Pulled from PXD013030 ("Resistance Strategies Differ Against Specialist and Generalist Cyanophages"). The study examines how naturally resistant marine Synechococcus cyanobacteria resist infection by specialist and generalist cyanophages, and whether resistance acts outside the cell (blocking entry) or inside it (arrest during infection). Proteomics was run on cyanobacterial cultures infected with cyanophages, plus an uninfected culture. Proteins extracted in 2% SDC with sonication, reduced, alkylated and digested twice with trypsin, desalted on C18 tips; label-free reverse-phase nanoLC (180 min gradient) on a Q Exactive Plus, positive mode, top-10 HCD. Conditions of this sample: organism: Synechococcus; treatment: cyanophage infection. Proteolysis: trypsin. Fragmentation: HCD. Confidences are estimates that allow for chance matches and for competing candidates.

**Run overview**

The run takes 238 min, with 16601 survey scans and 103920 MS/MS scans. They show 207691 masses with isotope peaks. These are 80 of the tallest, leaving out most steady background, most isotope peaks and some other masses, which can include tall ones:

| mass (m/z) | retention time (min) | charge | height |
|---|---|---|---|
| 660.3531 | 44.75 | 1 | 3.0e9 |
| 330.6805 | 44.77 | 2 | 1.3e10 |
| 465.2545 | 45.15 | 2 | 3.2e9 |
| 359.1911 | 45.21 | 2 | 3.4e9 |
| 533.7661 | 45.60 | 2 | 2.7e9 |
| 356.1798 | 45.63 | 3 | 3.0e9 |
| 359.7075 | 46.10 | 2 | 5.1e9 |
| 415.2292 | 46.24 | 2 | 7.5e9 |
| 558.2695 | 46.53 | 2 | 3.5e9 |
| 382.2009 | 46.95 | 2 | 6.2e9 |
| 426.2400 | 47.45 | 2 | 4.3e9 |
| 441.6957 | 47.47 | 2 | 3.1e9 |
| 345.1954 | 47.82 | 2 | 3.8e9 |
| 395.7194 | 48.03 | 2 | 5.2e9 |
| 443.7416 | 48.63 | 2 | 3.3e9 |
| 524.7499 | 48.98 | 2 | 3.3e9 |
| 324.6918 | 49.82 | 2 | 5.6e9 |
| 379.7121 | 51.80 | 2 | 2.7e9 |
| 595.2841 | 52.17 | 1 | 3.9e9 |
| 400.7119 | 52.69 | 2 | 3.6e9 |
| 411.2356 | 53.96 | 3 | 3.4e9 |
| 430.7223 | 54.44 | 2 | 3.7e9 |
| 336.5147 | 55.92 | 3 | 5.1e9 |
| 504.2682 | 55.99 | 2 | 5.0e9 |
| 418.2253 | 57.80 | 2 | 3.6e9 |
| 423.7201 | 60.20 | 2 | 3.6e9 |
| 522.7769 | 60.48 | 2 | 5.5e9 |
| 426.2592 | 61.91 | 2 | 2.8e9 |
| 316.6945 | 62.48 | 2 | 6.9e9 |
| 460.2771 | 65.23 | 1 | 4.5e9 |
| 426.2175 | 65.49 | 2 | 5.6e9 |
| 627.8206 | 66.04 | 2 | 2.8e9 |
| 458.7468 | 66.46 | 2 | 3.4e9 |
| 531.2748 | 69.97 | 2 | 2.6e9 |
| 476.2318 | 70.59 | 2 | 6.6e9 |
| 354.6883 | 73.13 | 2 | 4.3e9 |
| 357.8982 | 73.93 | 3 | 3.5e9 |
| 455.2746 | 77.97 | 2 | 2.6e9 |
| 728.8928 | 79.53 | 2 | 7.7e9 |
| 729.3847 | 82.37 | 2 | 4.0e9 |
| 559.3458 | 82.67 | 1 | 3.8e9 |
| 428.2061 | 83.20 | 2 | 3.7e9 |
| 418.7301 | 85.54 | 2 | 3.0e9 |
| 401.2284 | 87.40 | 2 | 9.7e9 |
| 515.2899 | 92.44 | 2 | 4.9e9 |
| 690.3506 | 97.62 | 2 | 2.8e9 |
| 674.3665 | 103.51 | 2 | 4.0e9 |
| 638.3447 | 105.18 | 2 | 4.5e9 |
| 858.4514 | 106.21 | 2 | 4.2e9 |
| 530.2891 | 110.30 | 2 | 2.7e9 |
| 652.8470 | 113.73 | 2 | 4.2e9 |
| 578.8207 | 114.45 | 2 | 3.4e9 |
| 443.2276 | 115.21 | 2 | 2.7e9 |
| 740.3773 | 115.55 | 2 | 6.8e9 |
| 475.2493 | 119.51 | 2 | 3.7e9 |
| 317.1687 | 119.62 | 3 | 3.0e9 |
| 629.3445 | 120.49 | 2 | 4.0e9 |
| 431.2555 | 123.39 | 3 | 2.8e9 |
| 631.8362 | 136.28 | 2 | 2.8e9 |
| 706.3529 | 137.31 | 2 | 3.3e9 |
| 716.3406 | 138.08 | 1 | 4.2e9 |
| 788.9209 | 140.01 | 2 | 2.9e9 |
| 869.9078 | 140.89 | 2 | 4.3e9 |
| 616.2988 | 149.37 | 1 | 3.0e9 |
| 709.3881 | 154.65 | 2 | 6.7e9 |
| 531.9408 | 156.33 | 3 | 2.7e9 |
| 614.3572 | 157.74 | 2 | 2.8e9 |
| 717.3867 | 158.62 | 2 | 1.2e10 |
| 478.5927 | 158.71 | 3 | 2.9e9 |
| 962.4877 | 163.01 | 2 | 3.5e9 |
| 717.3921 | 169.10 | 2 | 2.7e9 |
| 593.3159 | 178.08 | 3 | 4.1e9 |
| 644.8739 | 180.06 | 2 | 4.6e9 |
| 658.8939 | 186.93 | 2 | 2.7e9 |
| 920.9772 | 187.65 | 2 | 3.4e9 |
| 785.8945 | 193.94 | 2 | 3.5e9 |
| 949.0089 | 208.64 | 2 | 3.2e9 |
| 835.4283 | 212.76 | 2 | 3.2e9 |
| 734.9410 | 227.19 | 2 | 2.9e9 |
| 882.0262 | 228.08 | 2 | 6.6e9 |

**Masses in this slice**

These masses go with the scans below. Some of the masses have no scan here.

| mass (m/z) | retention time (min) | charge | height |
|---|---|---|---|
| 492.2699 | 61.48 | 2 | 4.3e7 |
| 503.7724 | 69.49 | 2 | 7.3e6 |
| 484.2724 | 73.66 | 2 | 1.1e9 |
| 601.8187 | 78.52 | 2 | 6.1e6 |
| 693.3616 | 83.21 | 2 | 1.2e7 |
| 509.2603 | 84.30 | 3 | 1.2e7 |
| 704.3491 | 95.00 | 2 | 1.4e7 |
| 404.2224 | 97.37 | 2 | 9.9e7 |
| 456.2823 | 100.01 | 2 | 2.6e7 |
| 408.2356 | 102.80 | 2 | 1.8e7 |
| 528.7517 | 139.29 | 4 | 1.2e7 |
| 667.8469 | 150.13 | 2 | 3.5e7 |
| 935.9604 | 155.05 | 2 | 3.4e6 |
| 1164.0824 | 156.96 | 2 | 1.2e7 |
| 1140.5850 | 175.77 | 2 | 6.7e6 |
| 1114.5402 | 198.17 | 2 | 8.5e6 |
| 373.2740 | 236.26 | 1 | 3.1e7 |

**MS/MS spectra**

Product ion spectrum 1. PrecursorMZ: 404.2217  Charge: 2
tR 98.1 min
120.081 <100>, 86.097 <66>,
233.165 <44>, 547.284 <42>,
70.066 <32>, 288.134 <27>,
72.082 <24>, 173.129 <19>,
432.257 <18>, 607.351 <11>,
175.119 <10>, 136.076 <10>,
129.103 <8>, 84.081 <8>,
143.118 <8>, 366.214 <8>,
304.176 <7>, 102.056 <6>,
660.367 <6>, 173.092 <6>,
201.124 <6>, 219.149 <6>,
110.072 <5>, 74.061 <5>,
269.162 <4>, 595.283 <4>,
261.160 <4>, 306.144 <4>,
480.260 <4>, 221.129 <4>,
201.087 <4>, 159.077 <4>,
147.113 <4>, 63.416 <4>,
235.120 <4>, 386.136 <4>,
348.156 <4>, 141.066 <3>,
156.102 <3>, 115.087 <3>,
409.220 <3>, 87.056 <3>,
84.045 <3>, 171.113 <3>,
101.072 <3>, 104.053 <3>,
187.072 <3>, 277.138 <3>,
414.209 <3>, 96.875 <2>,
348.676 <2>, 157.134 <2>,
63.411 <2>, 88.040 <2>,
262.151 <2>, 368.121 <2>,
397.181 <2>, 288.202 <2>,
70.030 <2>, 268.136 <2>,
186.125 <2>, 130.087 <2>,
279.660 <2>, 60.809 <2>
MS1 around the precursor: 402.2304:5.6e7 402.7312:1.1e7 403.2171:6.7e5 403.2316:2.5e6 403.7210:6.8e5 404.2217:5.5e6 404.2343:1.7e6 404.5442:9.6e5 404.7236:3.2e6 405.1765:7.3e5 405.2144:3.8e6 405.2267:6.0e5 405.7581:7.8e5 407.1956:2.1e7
Assignment: FIDGLRS
How sure: uncertain, 60%
Next best: none
Peak identities: [(120.08, "imm(F)"), (86.10, "imm(L/I)"), (233.17, "a2"), (547.28, "y5"), (432.26, "y4"), (143.12, "GL-CO internal"), (660.37, "y6"), (261.16, "b2"), (171.11, "GL internal"), (88.04, "y1-H2O"), (262.15, "y2")]

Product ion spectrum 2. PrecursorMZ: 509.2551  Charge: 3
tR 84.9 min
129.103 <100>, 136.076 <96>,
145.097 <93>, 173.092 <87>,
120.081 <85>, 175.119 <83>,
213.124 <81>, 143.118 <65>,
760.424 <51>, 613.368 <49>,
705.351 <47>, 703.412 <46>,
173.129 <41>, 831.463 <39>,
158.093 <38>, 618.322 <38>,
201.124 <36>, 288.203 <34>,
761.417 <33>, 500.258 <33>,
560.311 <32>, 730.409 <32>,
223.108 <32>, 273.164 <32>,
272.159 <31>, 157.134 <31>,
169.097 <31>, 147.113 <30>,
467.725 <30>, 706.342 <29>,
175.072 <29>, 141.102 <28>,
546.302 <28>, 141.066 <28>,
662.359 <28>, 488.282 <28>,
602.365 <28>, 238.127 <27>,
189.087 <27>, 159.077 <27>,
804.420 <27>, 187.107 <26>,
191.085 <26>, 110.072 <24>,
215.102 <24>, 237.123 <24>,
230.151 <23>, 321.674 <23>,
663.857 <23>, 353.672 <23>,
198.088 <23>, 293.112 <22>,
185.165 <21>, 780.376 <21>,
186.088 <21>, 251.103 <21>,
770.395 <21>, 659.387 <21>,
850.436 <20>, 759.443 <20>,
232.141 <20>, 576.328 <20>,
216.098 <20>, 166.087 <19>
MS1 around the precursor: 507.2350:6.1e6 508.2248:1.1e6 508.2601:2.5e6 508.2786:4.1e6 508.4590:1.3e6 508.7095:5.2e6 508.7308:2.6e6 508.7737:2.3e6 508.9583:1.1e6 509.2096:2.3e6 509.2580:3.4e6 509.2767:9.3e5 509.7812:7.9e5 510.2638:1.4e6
Assignment: LSYDTDATIEK(+57.02)GR
How sure: uncertain, 60%
Next best: LSYDTDATIE(+57.02)KGR (outside chance, 15%)
These differ only in where the modification sits.
Peak identities, taking the likeliest candidate: [(136.08, "imm(Y)"), (175.12, "y1"), (760.42, "y6"), (173.13, "a2"), (831.46, "y7"), (158.09, "y1-NH3"), (201.12, "b2"), (546.30, "y4"), (659.39, "y5"), (232.14, "y2")]

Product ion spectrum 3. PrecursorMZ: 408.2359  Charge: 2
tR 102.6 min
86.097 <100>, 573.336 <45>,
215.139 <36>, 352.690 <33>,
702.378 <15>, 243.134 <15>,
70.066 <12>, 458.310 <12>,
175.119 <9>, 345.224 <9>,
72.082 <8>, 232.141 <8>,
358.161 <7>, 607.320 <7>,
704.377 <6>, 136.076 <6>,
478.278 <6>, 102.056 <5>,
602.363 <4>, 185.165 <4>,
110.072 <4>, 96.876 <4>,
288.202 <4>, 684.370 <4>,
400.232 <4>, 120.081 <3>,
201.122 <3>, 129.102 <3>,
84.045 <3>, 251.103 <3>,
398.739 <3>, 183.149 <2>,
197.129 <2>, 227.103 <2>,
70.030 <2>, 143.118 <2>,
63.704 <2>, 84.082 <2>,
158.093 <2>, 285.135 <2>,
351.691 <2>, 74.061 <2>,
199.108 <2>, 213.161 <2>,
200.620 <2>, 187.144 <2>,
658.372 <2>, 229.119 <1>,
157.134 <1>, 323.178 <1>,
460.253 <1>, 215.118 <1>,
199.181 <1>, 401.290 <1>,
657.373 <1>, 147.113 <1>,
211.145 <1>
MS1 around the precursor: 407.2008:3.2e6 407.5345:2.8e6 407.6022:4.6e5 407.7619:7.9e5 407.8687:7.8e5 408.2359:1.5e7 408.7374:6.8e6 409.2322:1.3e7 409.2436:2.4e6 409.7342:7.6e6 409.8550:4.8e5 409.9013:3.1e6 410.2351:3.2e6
Assignment: LEDLIGR
How sure: secure, 98%
Next best: none
Peak identities: [(86.10, "imm(L/I)"), (573.34, "y5"), (215.14, "a2"), (702.38, "y6"), (243.13, "b2"), (458.31, "y4"), (175.12, "y1"), (345.22, "y3"), (232.14, "y2"), (358.16, "b3"), (102.06, "imm(E)"), (684.37, "y6-H2O"), (201.12, "DL-CO internal"), (84.05, "imm(E-H2O)"), (158.09, "y1-NH3"), (351.69, "y6²⁺"), (229.12, "DL internal")]

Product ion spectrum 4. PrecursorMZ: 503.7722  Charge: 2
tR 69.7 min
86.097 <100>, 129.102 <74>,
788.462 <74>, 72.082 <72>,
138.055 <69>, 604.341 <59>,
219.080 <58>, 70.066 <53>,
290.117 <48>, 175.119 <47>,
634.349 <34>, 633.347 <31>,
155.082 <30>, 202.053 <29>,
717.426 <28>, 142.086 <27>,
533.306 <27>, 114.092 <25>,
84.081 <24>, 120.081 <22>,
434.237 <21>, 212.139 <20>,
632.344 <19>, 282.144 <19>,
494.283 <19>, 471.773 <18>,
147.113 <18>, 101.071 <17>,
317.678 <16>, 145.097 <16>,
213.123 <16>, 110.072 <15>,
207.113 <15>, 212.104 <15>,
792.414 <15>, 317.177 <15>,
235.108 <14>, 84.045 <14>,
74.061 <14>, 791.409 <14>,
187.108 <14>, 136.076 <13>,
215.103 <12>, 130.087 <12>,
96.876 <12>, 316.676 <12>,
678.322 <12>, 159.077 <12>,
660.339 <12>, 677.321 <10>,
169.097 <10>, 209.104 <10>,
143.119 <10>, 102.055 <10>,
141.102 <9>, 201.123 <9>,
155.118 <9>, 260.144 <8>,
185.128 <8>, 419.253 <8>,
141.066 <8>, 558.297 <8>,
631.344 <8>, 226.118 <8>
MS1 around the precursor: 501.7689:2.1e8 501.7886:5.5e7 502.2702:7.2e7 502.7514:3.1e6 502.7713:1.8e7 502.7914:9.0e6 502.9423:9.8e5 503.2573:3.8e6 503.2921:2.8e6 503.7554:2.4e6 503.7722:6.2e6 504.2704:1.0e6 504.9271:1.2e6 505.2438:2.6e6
Assignment: AM(+15.99)ALAVTASR
How sure: secure, 99%
Next best: none
Peak identities: [(86.10, "imm(L/I)"), (788.46, "y8"), (72.08, "imm(V)"), (604.34, "y6"), (219.08, "b2"), (290.12, "b3"), (175.12, "y1"), (155.08, "b2-CH4SO"), (717.43, "y7"), (533.31, "y5"), (434.24, "y4"), (471.77, "precursor-CH4SO²⁺"), (74.06, "imm(T)"), (226.12, "b3-CH4SO")]

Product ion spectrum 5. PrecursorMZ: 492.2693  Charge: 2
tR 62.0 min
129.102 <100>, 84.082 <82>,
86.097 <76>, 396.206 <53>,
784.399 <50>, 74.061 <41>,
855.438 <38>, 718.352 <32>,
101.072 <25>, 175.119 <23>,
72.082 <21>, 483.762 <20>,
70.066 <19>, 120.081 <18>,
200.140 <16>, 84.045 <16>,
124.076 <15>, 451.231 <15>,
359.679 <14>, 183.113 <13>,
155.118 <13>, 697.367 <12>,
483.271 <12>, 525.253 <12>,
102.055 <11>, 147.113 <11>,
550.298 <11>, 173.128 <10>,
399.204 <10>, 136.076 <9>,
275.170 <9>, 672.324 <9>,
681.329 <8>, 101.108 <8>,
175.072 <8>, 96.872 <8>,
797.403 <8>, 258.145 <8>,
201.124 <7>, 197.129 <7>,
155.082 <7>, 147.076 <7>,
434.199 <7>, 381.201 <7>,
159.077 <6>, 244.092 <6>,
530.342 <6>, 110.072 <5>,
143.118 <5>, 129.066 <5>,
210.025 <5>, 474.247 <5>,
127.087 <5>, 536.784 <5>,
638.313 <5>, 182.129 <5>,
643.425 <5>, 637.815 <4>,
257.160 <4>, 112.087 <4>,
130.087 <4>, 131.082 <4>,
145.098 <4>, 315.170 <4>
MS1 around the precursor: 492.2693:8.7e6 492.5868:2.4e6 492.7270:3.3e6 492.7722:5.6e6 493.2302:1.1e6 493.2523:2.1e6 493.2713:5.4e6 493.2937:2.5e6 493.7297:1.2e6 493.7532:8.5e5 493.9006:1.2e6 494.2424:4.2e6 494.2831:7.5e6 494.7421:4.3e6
Assignment: KASFVP(+15.99)YR
How sure: favoured, 75%
Next best: none
Peak identities: [(84.08, "imm(K-NH3)"), (396.21, "b7-H2O²⁺"), (784.40, "y6"), (855.44, "y7"), (175.12, "y1"), (72.08, "imm(V)"), (483.76, "precursor-NH3²⁺"), (70.07, "imm(P)"), (120.08, "imm(F)"), (200.14, "b2"), (451.23, "y3"), (183.11, "b2-NH3"), (697.37, "y5"), (550.30, "y4"), (136.08, "imm(Y)"), (101.11, "a1"), (182.13, "b2-H2O"), (112.09, "imm(R-NH3)"), (315.17, "b6-NH3²⁺")]

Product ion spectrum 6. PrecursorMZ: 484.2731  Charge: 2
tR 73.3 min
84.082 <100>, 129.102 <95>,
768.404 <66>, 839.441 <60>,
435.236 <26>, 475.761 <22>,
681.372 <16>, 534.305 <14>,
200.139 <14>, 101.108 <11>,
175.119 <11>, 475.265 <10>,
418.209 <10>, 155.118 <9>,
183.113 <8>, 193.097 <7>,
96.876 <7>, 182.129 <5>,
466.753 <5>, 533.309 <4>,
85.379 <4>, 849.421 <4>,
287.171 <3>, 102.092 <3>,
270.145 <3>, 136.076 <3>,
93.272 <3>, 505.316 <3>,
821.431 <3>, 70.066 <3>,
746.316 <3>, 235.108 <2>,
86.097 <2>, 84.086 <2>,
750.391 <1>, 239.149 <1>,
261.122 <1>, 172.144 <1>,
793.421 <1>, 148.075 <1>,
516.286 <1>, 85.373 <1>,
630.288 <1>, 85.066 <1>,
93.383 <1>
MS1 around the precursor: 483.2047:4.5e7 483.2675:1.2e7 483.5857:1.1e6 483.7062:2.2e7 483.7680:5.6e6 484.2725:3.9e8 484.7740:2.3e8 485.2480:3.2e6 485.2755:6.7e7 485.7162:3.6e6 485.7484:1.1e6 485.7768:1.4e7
Assignment: KASFVPYR
How sure: secure, 99%
Next best: none
Peak identities: [(84.08, "imm(K-NH3)"), (768.40, "y6"), (839.44, "y7"), (435.24, "y3"), (475.76, "precursor-NH3²⁺"), (681.37, "y5"), (534.31, "y4"), (200.14, "b2"), (101.11, "a1"), (175.12, "y1"), (475.27, "precursor-H2O²⁺"), (418.21, "y3-NH3"), (183.11, "b2-NH3"), (182.13, "b2-H2O"), (533.31, "b5"), (287.17, "b3"), (270.15, "b3-NH3"), (136.08, "imm(Y)"), (505.32, "a5"), (821.43, "y7-H2O"), (70.07, "imm(P)"), (235.11, "SF internal"), (750.39, "y6-H2O"), (261.12, "PY internal"), (172.14, "a2"), (793.42, "b7"), (516.29, "b5-NH3")]

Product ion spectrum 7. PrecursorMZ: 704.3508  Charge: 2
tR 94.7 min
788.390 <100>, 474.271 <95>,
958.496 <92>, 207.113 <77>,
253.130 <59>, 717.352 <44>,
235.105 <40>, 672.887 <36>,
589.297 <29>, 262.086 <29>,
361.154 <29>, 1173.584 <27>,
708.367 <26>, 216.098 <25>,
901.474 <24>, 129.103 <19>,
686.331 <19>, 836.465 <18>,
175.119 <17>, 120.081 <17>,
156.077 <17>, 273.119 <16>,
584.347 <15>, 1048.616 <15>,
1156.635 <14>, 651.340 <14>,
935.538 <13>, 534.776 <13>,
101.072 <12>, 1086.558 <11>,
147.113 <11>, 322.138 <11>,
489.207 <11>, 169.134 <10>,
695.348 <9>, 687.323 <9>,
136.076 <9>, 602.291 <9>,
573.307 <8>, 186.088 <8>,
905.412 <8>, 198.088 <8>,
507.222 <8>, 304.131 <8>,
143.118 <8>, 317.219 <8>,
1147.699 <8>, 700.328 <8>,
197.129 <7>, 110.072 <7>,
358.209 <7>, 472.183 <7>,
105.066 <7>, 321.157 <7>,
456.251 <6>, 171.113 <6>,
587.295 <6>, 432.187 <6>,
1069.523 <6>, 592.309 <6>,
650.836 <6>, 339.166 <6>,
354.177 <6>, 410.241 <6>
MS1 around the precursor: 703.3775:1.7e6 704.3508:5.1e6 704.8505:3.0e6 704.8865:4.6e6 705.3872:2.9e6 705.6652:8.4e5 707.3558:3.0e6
Assignment: SFSQGLAQDPTTR
How sure: secure, 99%
Next best: none
Peak identities: [(788.39, "y7"), (474.27, "y4"), (958.50, "y9"), (207.11, "a2"), (717.35, "y6"), (235.11, "b2"), (589.30, "y5"), (1173.58, "y11"), (216.10, "SQ internal"), (901.47, "y8"), (175.12, "y1"), (120.08, "imm(F)"), (273.12, "SQG internal"), (534.78, "y10-H2O²⁺"), (101.07, "imm(Q)"), (1086.56, "y10"), (322.14, "b3"), (489.21, "b5-H2O"), (695.35, "precursor-H2O²⁺"), (602.29, "b6-H2O"), (186.09, "QG internal"), (198.09, "SQ-H2O internal"), (507.22, "b5"), (304.13, "b3-H2O"), (143.12, "GL-CO internal"), (700.33, "y6-NH3"), (456.25, "y4-H2O"), (171.11, "GL internal"), (587.30, "y11²⁺"), (432.19, "b4-H2O"), (1069.52, "y10-NH3")]

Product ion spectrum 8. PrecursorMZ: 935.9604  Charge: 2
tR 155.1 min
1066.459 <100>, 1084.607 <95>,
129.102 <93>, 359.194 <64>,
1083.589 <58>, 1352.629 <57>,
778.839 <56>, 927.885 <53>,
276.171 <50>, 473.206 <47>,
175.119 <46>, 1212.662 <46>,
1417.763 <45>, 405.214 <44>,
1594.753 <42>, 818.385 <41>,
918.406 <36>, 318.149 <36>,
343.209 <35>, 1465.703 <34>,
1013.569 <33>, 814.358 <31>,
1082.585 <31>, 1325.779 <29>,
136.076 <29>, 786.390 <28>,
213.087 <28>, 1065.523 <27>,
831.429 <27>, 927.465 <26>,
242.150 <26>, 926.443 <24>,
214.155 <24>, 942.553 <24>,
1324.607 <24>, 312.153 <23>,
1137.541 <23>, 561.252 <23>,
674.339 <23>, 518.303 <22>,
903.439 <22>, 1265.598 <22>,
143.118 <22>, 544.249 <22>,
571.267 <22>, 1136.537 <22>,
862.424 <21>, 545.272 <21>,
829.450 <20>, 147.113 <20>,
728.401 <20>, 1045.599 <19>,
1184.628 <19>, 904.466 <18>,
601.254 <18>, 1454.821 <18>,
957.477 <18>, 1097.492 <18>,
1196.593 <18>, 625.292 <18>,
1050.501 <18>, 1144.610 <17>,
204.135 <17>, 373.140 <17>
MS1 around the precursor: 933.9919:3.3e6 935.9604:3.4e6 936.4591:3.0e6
Assignment: FKEISEAYEVLSDPDK with an M+1 precursor
How sure: secure, 99%
Next best: none
Peak identities: [(129.10, "y1-H2O"), (359.19, "y3"), (1352.63, "y12"), (276.17, "b2"), (405.21, "b3"), (1594.75, "y14"), (1465.70, "y13"), (136.08, "imm(Y)"), (1065.52, "y9"), (926.44, "precursor-H2O²⁺"), (1137.54, "y10 isotope"), (561.25, "y5"), (674.34, "y6"), (518.30, "b4"), (1265.60, "y11"), (1136.54, "y10"), (862.42, "b15²⁺"), (147.11, "y1"), (1196.59, "b10")]

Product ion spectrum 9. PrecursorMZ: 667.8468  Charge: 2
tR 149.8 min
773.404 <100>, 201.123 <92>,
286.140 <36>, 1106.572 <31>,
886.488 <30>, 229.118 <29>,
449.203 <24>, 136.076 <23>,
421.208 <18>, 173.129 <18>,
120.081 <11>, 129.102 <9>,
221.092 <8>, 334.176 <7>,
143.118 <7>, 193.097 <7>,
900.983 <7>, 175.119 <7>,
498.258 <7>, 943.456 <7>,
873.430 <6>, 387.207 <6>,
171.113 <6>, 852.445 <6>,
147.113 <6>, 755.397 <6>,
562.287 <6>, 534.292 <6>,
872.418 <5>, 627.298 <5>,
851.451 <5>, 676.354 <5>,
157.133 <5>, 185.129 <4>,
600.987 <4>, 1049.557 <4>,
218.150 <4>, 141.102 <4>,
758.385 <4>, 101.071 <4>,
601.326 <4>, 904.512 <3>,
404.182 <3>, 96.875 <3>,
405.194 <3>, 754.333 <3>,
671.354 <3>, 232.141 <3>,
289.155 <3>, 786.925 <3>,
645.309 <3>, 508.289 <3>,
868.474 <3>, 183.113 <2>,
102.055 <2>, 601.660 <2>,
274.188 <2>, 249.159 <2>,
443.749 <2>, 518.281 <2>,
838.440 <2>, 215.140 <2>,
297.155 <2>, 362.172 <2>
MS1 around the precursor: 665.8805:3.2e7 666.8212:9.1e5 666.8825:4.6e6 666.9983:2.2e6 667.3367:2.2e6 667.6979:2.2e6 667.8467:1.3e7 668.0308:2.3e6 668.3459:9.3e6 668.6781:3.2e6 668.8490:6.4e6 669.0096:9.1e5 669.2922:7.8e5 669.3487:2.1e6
Assignment: DIGYLPGTLEEK
How sure: secure, 99%
Next best: none
Peak identities: [(773.40, "y7"), (201.12, "a2"), (286.14, "b3"), (1106.57, "y10"), (886.49, "y8"), (229.12, "b2"), (449.20, "b4"), (136.08, "imm(Y)"), (421.21, "a4"), (129.10, "y1-H2O"), (221.09, "GY internal"), (334.18, "IGY internal"), (143.12, "IG-CO internal"), (193.10, "GY-CO internal"), (498.26, "PGTLE internal"), (387.21, "y7²⁺"), (171.11, "IG internal"), (147.11, "y1"), (755.40, "y7-H2O"), (562.29, "b5"), (534.29, "a5"), (627.30, "PGTLEE internal"), (676.35, "y6"), (1049.56, "y9"), (405.19, "y3"), (868.47, "y8-H2O"), (102.06, "imm(E)"), (443.75, "y8²⁺"), (518.28, "y4"), (215.14, "TL internal")]

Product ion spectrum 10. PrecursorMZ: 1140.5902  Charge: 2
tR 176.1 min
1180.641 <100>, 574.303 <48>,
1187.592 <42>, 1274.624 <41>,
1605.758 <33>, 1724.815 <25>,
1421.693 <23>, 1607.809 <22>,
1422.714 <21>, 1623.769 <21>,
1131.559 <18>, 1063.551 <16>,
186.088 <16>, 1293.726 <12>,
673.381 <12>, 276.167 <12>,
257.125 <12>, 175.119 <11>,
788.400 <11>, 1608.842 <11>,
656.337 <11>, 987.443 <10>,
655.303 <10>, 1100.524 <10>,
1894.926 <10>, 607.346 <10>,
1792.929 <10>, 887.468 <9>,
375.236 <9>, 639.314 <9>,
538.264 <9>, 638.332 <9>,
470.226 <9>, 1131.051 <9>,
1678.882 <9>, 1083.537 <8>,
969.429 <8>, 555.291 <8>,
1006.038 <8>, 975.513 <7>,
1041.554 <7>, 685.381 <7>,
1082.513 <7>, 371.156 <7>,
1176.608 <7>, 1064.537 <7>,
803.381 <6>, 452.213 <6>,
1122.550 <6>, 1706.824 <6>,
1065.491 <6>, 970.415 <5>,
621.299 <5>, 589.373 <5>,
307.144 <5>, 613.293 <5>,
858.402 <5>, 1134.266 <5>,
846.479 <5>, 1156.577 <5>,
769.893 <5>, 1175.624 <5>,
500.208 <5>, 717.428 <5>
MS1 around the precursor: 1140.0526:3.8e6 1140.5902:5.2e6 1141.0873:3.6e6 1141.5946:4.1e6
Assignment: ESATVNAGQELPPVVDVPGLC(+57.02)K
How sure: probable, 90%
Next best: none
Peak identities: [(1180.64, "y11"), (574.30, "y5"), (186.09, "NA internal"), (1293.73, "y12"), (257.13, "AGQ internal"), (788.40, "y7"), (987.44, "b10"), (655.30, "b7-H2O"), (1100.52, "b11"), (607.35, "PPVVDV internal"), (1792.93, "y17"), (887.47, "y8"), (470.23, "b5-H2O"), (1678.88, "y16"), (969.43, "b10-H2O"), (1082.51, "b11-H2O"), (371.16, "b4-H2O"), (970.42, "b10-NH3"), (307.14, "y2"), (858.40, "b9")]

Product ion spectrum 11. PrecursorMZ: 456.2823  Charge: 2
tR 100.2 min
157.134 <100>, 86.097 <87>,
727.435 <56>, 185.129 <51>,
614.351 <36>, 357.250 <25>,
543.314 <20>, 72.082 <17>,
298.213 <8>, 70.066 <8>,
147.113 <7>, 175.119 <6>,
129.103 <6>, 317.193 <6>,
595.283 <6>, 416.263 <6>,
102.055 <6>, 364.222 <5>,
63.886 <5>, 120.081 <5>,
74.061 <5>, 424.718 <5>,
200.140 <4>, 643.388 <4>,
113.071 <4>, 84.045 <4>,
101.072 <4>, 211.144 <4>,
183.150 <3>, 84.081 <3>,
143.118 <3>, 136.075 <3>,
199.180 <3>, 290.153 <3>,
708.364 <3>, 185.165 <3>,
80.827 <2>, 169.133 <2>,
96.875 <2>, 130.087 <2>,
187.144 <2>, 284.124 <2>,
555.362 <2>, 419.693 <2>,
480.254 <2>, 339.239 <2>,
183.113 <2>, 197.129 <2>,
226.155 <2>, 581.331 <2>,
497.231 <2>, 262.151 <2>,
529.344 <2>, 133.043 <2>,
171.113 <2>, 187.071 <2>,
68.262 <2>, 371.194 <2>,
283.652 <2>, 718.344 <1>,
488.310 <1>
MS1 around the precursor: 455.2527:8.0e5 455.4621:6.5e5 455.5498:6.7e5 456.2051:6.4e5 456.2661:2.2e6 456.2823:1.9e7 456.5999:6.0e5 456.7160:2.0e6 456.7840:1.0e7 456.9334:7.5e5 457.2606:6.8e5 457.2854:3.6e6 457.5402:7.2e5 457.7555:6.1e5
Assignment: AILAGEPIK
How sure: secure, 98%
Next best: none
Peak identities: [(157.13, "a2"), (86.10, "imm(L/I)"), (727.44, "y7"), (185.13, "b2"), (614.35, "y6"), (357.25, "y3"), (543.31, "y5"), (298.21, "b3"), (70.07, "imm(P)"), (147.11, "y1"), (129.10, "y1-H2O"), (102.06, "imm(E)"), (364.22, "y7²⁺"), (84.05, "imm(E-H2O)"), (211.14, "PI internal"), (183.15, "PI-CO internal"), (84.08, "imm(K-NH3)"), (130.09, "y1-NH3"), (284.12, "GEP internal"), (339.24, "y3-H2O"), (187.07, "GE internal"), (371.19, "LAGE internal")]

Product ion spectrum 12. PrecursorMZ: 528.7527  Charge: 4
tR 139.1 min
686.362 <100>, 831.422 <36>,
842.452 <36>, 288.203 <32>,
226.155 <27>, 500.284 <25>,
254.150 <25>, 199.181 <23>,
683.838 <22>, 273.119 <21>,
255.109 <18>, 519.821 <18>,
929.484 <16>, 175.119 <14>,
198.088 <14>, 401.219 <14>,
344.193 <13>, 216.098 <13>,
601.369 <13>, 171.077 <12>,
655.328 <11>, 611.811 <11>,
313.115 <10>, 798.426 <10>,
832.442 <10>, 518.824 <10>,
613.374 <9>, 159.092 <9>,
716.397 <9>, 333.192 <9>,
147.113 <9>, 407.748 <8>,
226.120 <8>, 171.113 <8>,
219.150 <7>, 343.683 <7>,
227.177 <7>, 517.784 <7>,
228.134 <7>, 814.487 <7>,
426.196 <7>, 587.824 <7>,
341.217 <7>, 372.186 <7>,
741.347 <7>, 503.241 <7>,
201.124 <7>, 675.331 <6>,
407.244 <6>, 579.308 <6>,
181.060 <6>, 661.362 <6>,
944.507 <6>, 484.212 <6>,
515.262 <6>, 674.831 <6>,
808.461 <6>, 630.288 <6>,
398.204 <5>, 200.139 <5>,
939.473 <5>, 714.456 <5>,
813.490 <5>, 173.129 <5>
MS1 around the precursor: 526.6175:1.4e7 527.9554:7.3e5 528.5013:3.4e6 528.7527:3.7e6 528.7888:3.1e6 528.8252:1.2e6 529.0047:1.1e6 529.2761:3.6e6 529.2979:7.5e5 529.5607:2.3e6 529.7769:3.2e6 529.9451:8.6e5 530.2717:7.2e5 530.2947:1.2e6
Assignment: no peptide assigned

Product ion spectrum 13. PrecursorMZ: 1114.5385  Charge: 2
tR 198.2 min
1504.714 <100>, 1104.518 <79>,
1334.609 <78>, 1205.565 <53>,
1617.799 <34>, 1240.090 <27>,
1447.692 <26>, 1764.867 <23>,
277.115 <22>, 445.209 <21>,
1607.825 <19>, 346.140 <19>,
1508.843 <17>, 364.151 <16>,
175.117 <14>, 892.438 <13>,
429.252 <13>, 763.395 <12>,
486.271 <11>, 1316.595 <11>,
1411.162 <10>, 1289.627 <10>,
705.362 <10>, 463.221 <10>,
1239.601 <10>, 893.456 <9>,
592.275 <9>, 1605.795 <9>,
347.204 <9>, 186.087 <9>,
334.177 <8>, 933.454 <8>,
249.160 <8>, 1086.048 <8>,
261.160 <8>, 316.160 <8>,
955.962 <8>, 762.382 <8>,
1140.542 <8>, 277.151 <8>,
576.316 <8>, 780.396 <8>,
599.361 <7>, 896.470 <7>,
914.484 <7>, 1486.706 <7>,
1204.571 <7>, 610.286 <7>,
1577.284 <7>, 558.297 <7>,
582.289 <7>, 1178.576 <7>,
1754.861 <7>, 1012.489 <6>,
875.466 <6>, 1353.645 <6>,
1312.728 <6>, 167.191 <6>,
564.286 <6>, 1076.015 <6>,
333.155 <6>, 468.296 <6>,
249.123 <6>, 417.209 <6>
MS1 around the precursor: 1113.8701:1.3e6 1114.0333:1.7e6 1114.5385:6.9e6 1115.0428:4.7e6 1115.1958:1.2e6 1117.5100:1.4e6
Assignment: FESVFLGIETPDESSLETAR with an M+1 precursor
How sure: probable, 90%
Next best: none
Peak identities: [(1504.71, "y14"), (1104.52, "y10"), (1334.61, "y12"), (1205.57, "y11"), (1617.80, "y15"), (1447.69, "y13"), (1764.87, "y16"), (277.12, "b2"), (445.21, "b4-H2O"), (346.14, "b3-H2O"), (364.15, "b3"), (175.12, "y1"), (892.44, "y8"), (763.40, "y7"), (1316.60, "y12-H2O"), (705.36, "b6-H2O"), (463.22, "b4"), (592.28, "b5-H2O"), (347.20, "y3"), (334.18, "SVF internal"), (261.16, "FL internal"), (762.38, "b7-H2O"), (780.40, "b7"), (1486.71, "y14-H2O"), (610.29, "b5"), (582.29, "a5"), (875.47, "b8-H2O"), (249.12, "a2")]

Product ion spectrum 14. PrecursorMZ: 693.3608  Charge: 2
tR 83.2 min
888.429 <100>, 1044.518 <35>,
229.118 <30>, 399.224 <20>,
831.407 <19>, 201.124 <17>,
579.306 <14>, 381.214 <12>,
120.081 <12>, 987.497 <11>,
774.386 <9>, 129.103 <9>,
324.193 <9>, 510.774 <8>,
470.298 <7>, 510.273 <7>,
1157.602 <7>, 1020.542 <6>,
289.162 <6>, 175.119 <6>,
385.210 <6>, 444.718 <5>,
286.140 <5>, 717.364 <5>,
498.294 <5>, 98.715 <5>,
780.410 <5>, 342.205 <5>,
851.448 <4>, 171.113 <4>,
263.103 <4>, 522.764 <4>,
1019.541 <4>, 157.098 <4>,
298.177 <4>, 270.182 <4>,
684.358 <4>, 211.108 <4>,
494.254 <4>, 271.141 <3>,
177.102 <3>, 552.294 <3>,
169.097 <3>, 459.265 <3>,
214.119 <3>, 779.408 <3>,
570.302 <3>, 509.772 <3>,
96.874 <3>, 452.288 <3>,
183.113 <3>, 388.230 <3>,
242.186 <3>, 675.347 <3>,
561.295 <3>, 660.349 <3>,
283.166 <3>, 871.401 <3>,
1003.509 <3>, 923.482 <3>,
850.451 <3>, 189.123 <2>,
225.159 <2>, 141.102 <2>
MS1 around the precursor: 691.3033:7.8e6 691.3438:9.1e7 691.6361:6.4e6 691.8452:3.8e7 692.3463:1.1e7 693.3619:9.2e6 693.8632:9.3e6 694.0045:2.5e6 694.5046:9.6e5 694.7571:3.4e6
Assignment: EVIGVGGGGSNAVNR
How sure: secure, 99%
Next best: none
Peak identities: [(888.43, "y10"), (1044.52, "y12"), (229.12, "b2"), (399.22, "b4"), (831.41, "y9"), (201.12, "a2"), (579.31, "y13²⁺"), (381.21, "b4-H2O"), (987.50, "y11"), (774.39, "y8"), (129.10, "GV-CO internal"), (324.19, "b3-H2O"), (470.30, "a5"), (1157.60, "y13"), (289.16, "y2"), (175.12, "y1"), (444.72, "y10²⁺"), (717.36, "y7"), (498.29, "b5"), (342.21, "b3"), (171.11, "IG internal"), (522.76, "y12²⁺"), (157.10, "GV internal"), (270.18, "VIG internal"), (684.36, "precursor-H2O²⁺"), (211.11, "b2-H2O"), (494.25, "y11²⁺"), (271.14, "GVGG internal"), (459.27, "y4"), (214.12, "VN internal"), (570.30, "y13-H2O²⁺"), (388.23, "y3"), (660.35, "y6"), (871.40, "y10-NH3")]

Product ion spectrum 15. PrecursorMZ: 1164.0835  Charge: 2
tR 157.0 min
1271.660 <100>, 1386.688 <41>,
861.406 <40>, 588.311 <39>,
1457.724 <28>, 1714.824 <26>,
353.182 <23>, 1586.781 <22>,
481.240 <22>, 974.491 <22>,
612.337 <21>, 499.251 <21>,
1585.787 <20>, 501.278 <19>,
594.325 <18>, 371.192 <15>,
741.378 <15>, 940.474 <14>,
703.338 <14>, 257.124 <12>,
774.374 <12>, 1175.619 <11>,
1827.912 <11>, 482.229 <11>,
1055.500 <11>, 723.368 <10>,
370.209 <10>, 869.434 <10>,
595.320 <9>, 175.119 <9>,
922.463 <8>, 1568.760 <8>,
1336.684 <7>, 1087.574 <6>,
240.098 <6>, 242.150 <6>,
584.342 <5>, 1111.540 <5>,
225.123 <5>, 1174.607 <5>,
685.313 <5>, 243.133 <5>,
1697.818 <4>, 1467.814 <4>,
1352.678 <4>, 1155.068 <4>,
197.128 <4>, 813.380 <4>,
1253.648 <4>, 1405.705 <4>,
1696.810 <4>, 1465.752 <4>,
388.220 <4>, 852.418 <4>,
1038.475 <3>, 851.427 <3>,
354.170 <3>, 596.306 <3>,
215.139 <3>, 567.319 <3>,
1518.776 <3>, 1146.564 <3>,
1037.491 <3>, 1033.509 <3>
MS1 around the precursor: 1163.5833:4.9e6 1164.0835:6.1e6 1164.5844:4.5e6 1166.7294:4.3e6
Assignment: ELQQLEQADPSLLSADSPTQR with an M+1 precursor
How sure: secure, 99%
Next best: none
Peak identities: [(1271.66, "y12"), (1386.69, "y13"), (861.41, "y8"), (588.31, "y5"), (1457.72, "y14"), (1714.82, "y16"), (353.18, "b3-H2O"), (1586.78, "y15 isotope"), (481.24, "b4-H2O"), (974.49, "y9"), (612.34, "b5"), (499.25, "b4"), (1585.79, "y15"), (501.28, "y4"), (594.33, "b5-H2O"), (371.19, "b3"), (741.38, "b6"), (940.47, "b8"), (703.34, "y6"), (257.12, "QQ internal"), (774.37, "y7"), (1175.62, "y11 isotope"), (1827.91, "y17"), (482.23, "b4-NH3"), (1055.50, "b9"), (723.37, "b6-H2O"), (370.21, "LQQ internal"), (869.43, "b7"), (175.12, "y1"), (922.46, "b8-H2O"), (1568.76, "y15-NH3"), (1087.57, "y10"), (242.15, "LQ internal"), (584.34, "a5"), (225.12, "b2-H2O"), (1174.61, "y11"), (243.13, "b2"), (1697.82, "y16-H2O isotope"), (1352.68, "b12"), (1155.07, "precursor-NH3²⁺"), (1253.65, "y12-H2O"), (1696.81, "y16-H2O"), (1465.75, "b13"), (852.42, "b7-NH3"), (1038.48, "b9-NH3"), (851.43, "b7-H2O"), (354.17, "b3-NH3"), (215.14, "a2"), (1037.49, "b9-H2O"), (1033.51, "y19-H2O²⁺")]

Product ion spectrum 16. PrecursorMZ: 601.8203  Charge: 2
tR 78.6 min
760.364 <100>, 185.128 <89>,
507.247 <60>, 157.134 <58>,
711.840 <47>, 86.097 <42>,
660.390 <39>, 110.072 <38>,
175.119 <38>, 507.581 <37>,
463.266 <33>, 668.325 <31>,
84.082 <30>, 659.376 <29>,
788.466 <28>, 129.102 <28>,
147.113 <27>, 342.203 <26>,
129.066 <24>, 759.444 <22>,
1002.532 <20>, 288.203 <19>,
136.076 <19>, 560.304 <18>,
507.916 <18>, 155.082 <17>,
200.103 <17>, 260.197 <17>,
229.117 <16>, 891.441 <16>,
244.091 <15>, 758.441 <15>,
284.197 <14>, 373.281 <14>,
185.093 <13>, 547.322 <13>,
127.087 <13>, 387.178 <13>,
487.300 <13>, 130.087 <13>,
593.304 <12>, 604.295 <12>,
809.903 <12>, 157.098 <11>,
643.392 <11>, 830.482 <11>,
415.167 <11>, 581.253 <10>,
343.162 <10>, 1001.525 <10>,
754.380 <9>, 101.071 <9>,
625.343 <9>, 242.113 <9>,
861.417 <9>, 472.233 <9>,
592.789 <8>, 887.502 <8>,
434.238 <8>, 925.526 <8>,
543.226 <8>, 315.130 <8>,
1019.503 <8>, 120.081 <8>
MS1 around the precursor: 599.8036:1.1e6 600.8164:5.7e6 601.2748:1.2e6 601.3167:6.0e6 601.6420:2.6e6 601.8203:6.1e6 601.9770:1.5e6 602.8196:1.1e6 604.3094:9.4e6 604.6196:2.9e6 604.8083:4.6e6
Assignment: GGYHQLLTASR
How sure: secure, 99%
Next best: none
Peak identities: [(86.10, "imm(L/I)"), (110.07, "imm(H)"), (175.12, "y1"), (463.27, "y8²⁺"), (788.47, "y7"), (136.08, "imm(Y)"), (547.32, "y5"), (593.30, "precursor-NH3²⁺"), (101.07, "imm(Q)"), (434.24, "y4"), (925.53, "y8")]
Likely co-fragmented peptide: AIVPSGASTGAHEAHELR [z=3] - b2 185.13, b3 284.20, y2 288.20, y5 625.34, y7 891.44, y9 1019.50

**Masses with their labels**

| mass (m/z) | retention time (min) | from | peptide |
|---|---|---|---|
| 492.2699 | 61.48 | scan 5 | KASFVP(+15.99)YR (uncertain) |
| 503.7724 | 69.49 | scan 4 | AM(+15.99)ALAVTASR |
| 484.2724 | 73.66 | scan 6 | KASFVPYR |
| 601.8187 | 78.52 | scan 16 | GGYHQLLTASR |
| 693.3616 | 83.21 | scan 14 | EVIGVGGGGSNAVNR |
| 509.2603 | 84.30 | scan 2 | LSYDTDATIEK(+57.02)GR (uncertain) |
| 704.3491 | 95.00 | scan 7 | SFSQGLAQDPTTR |
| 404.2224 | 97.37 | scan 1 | FIDGLRS (uncertain) |
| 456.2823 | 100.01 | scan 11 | AILAGEPIK |
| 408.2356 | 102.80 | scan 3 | LEDLIGR |
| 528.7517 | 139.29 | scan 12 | not assigned |
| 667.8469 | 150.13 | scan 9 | DIGYLPGTLEEK |
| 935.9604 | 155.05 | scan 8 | FKEISEAYEVLSDPDK with an M+1 precursor |
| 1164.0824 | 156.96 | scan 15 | ELQQLEQADPSLLSADSPTQR with an M+1 precursor |
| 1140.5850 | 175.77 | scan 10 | ESATVNAGQELPPVVDVPGLC(+57.02)K |
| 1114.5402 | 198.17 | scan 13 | FESVFLGIETPDESSLETAR with an M+1 precursor |
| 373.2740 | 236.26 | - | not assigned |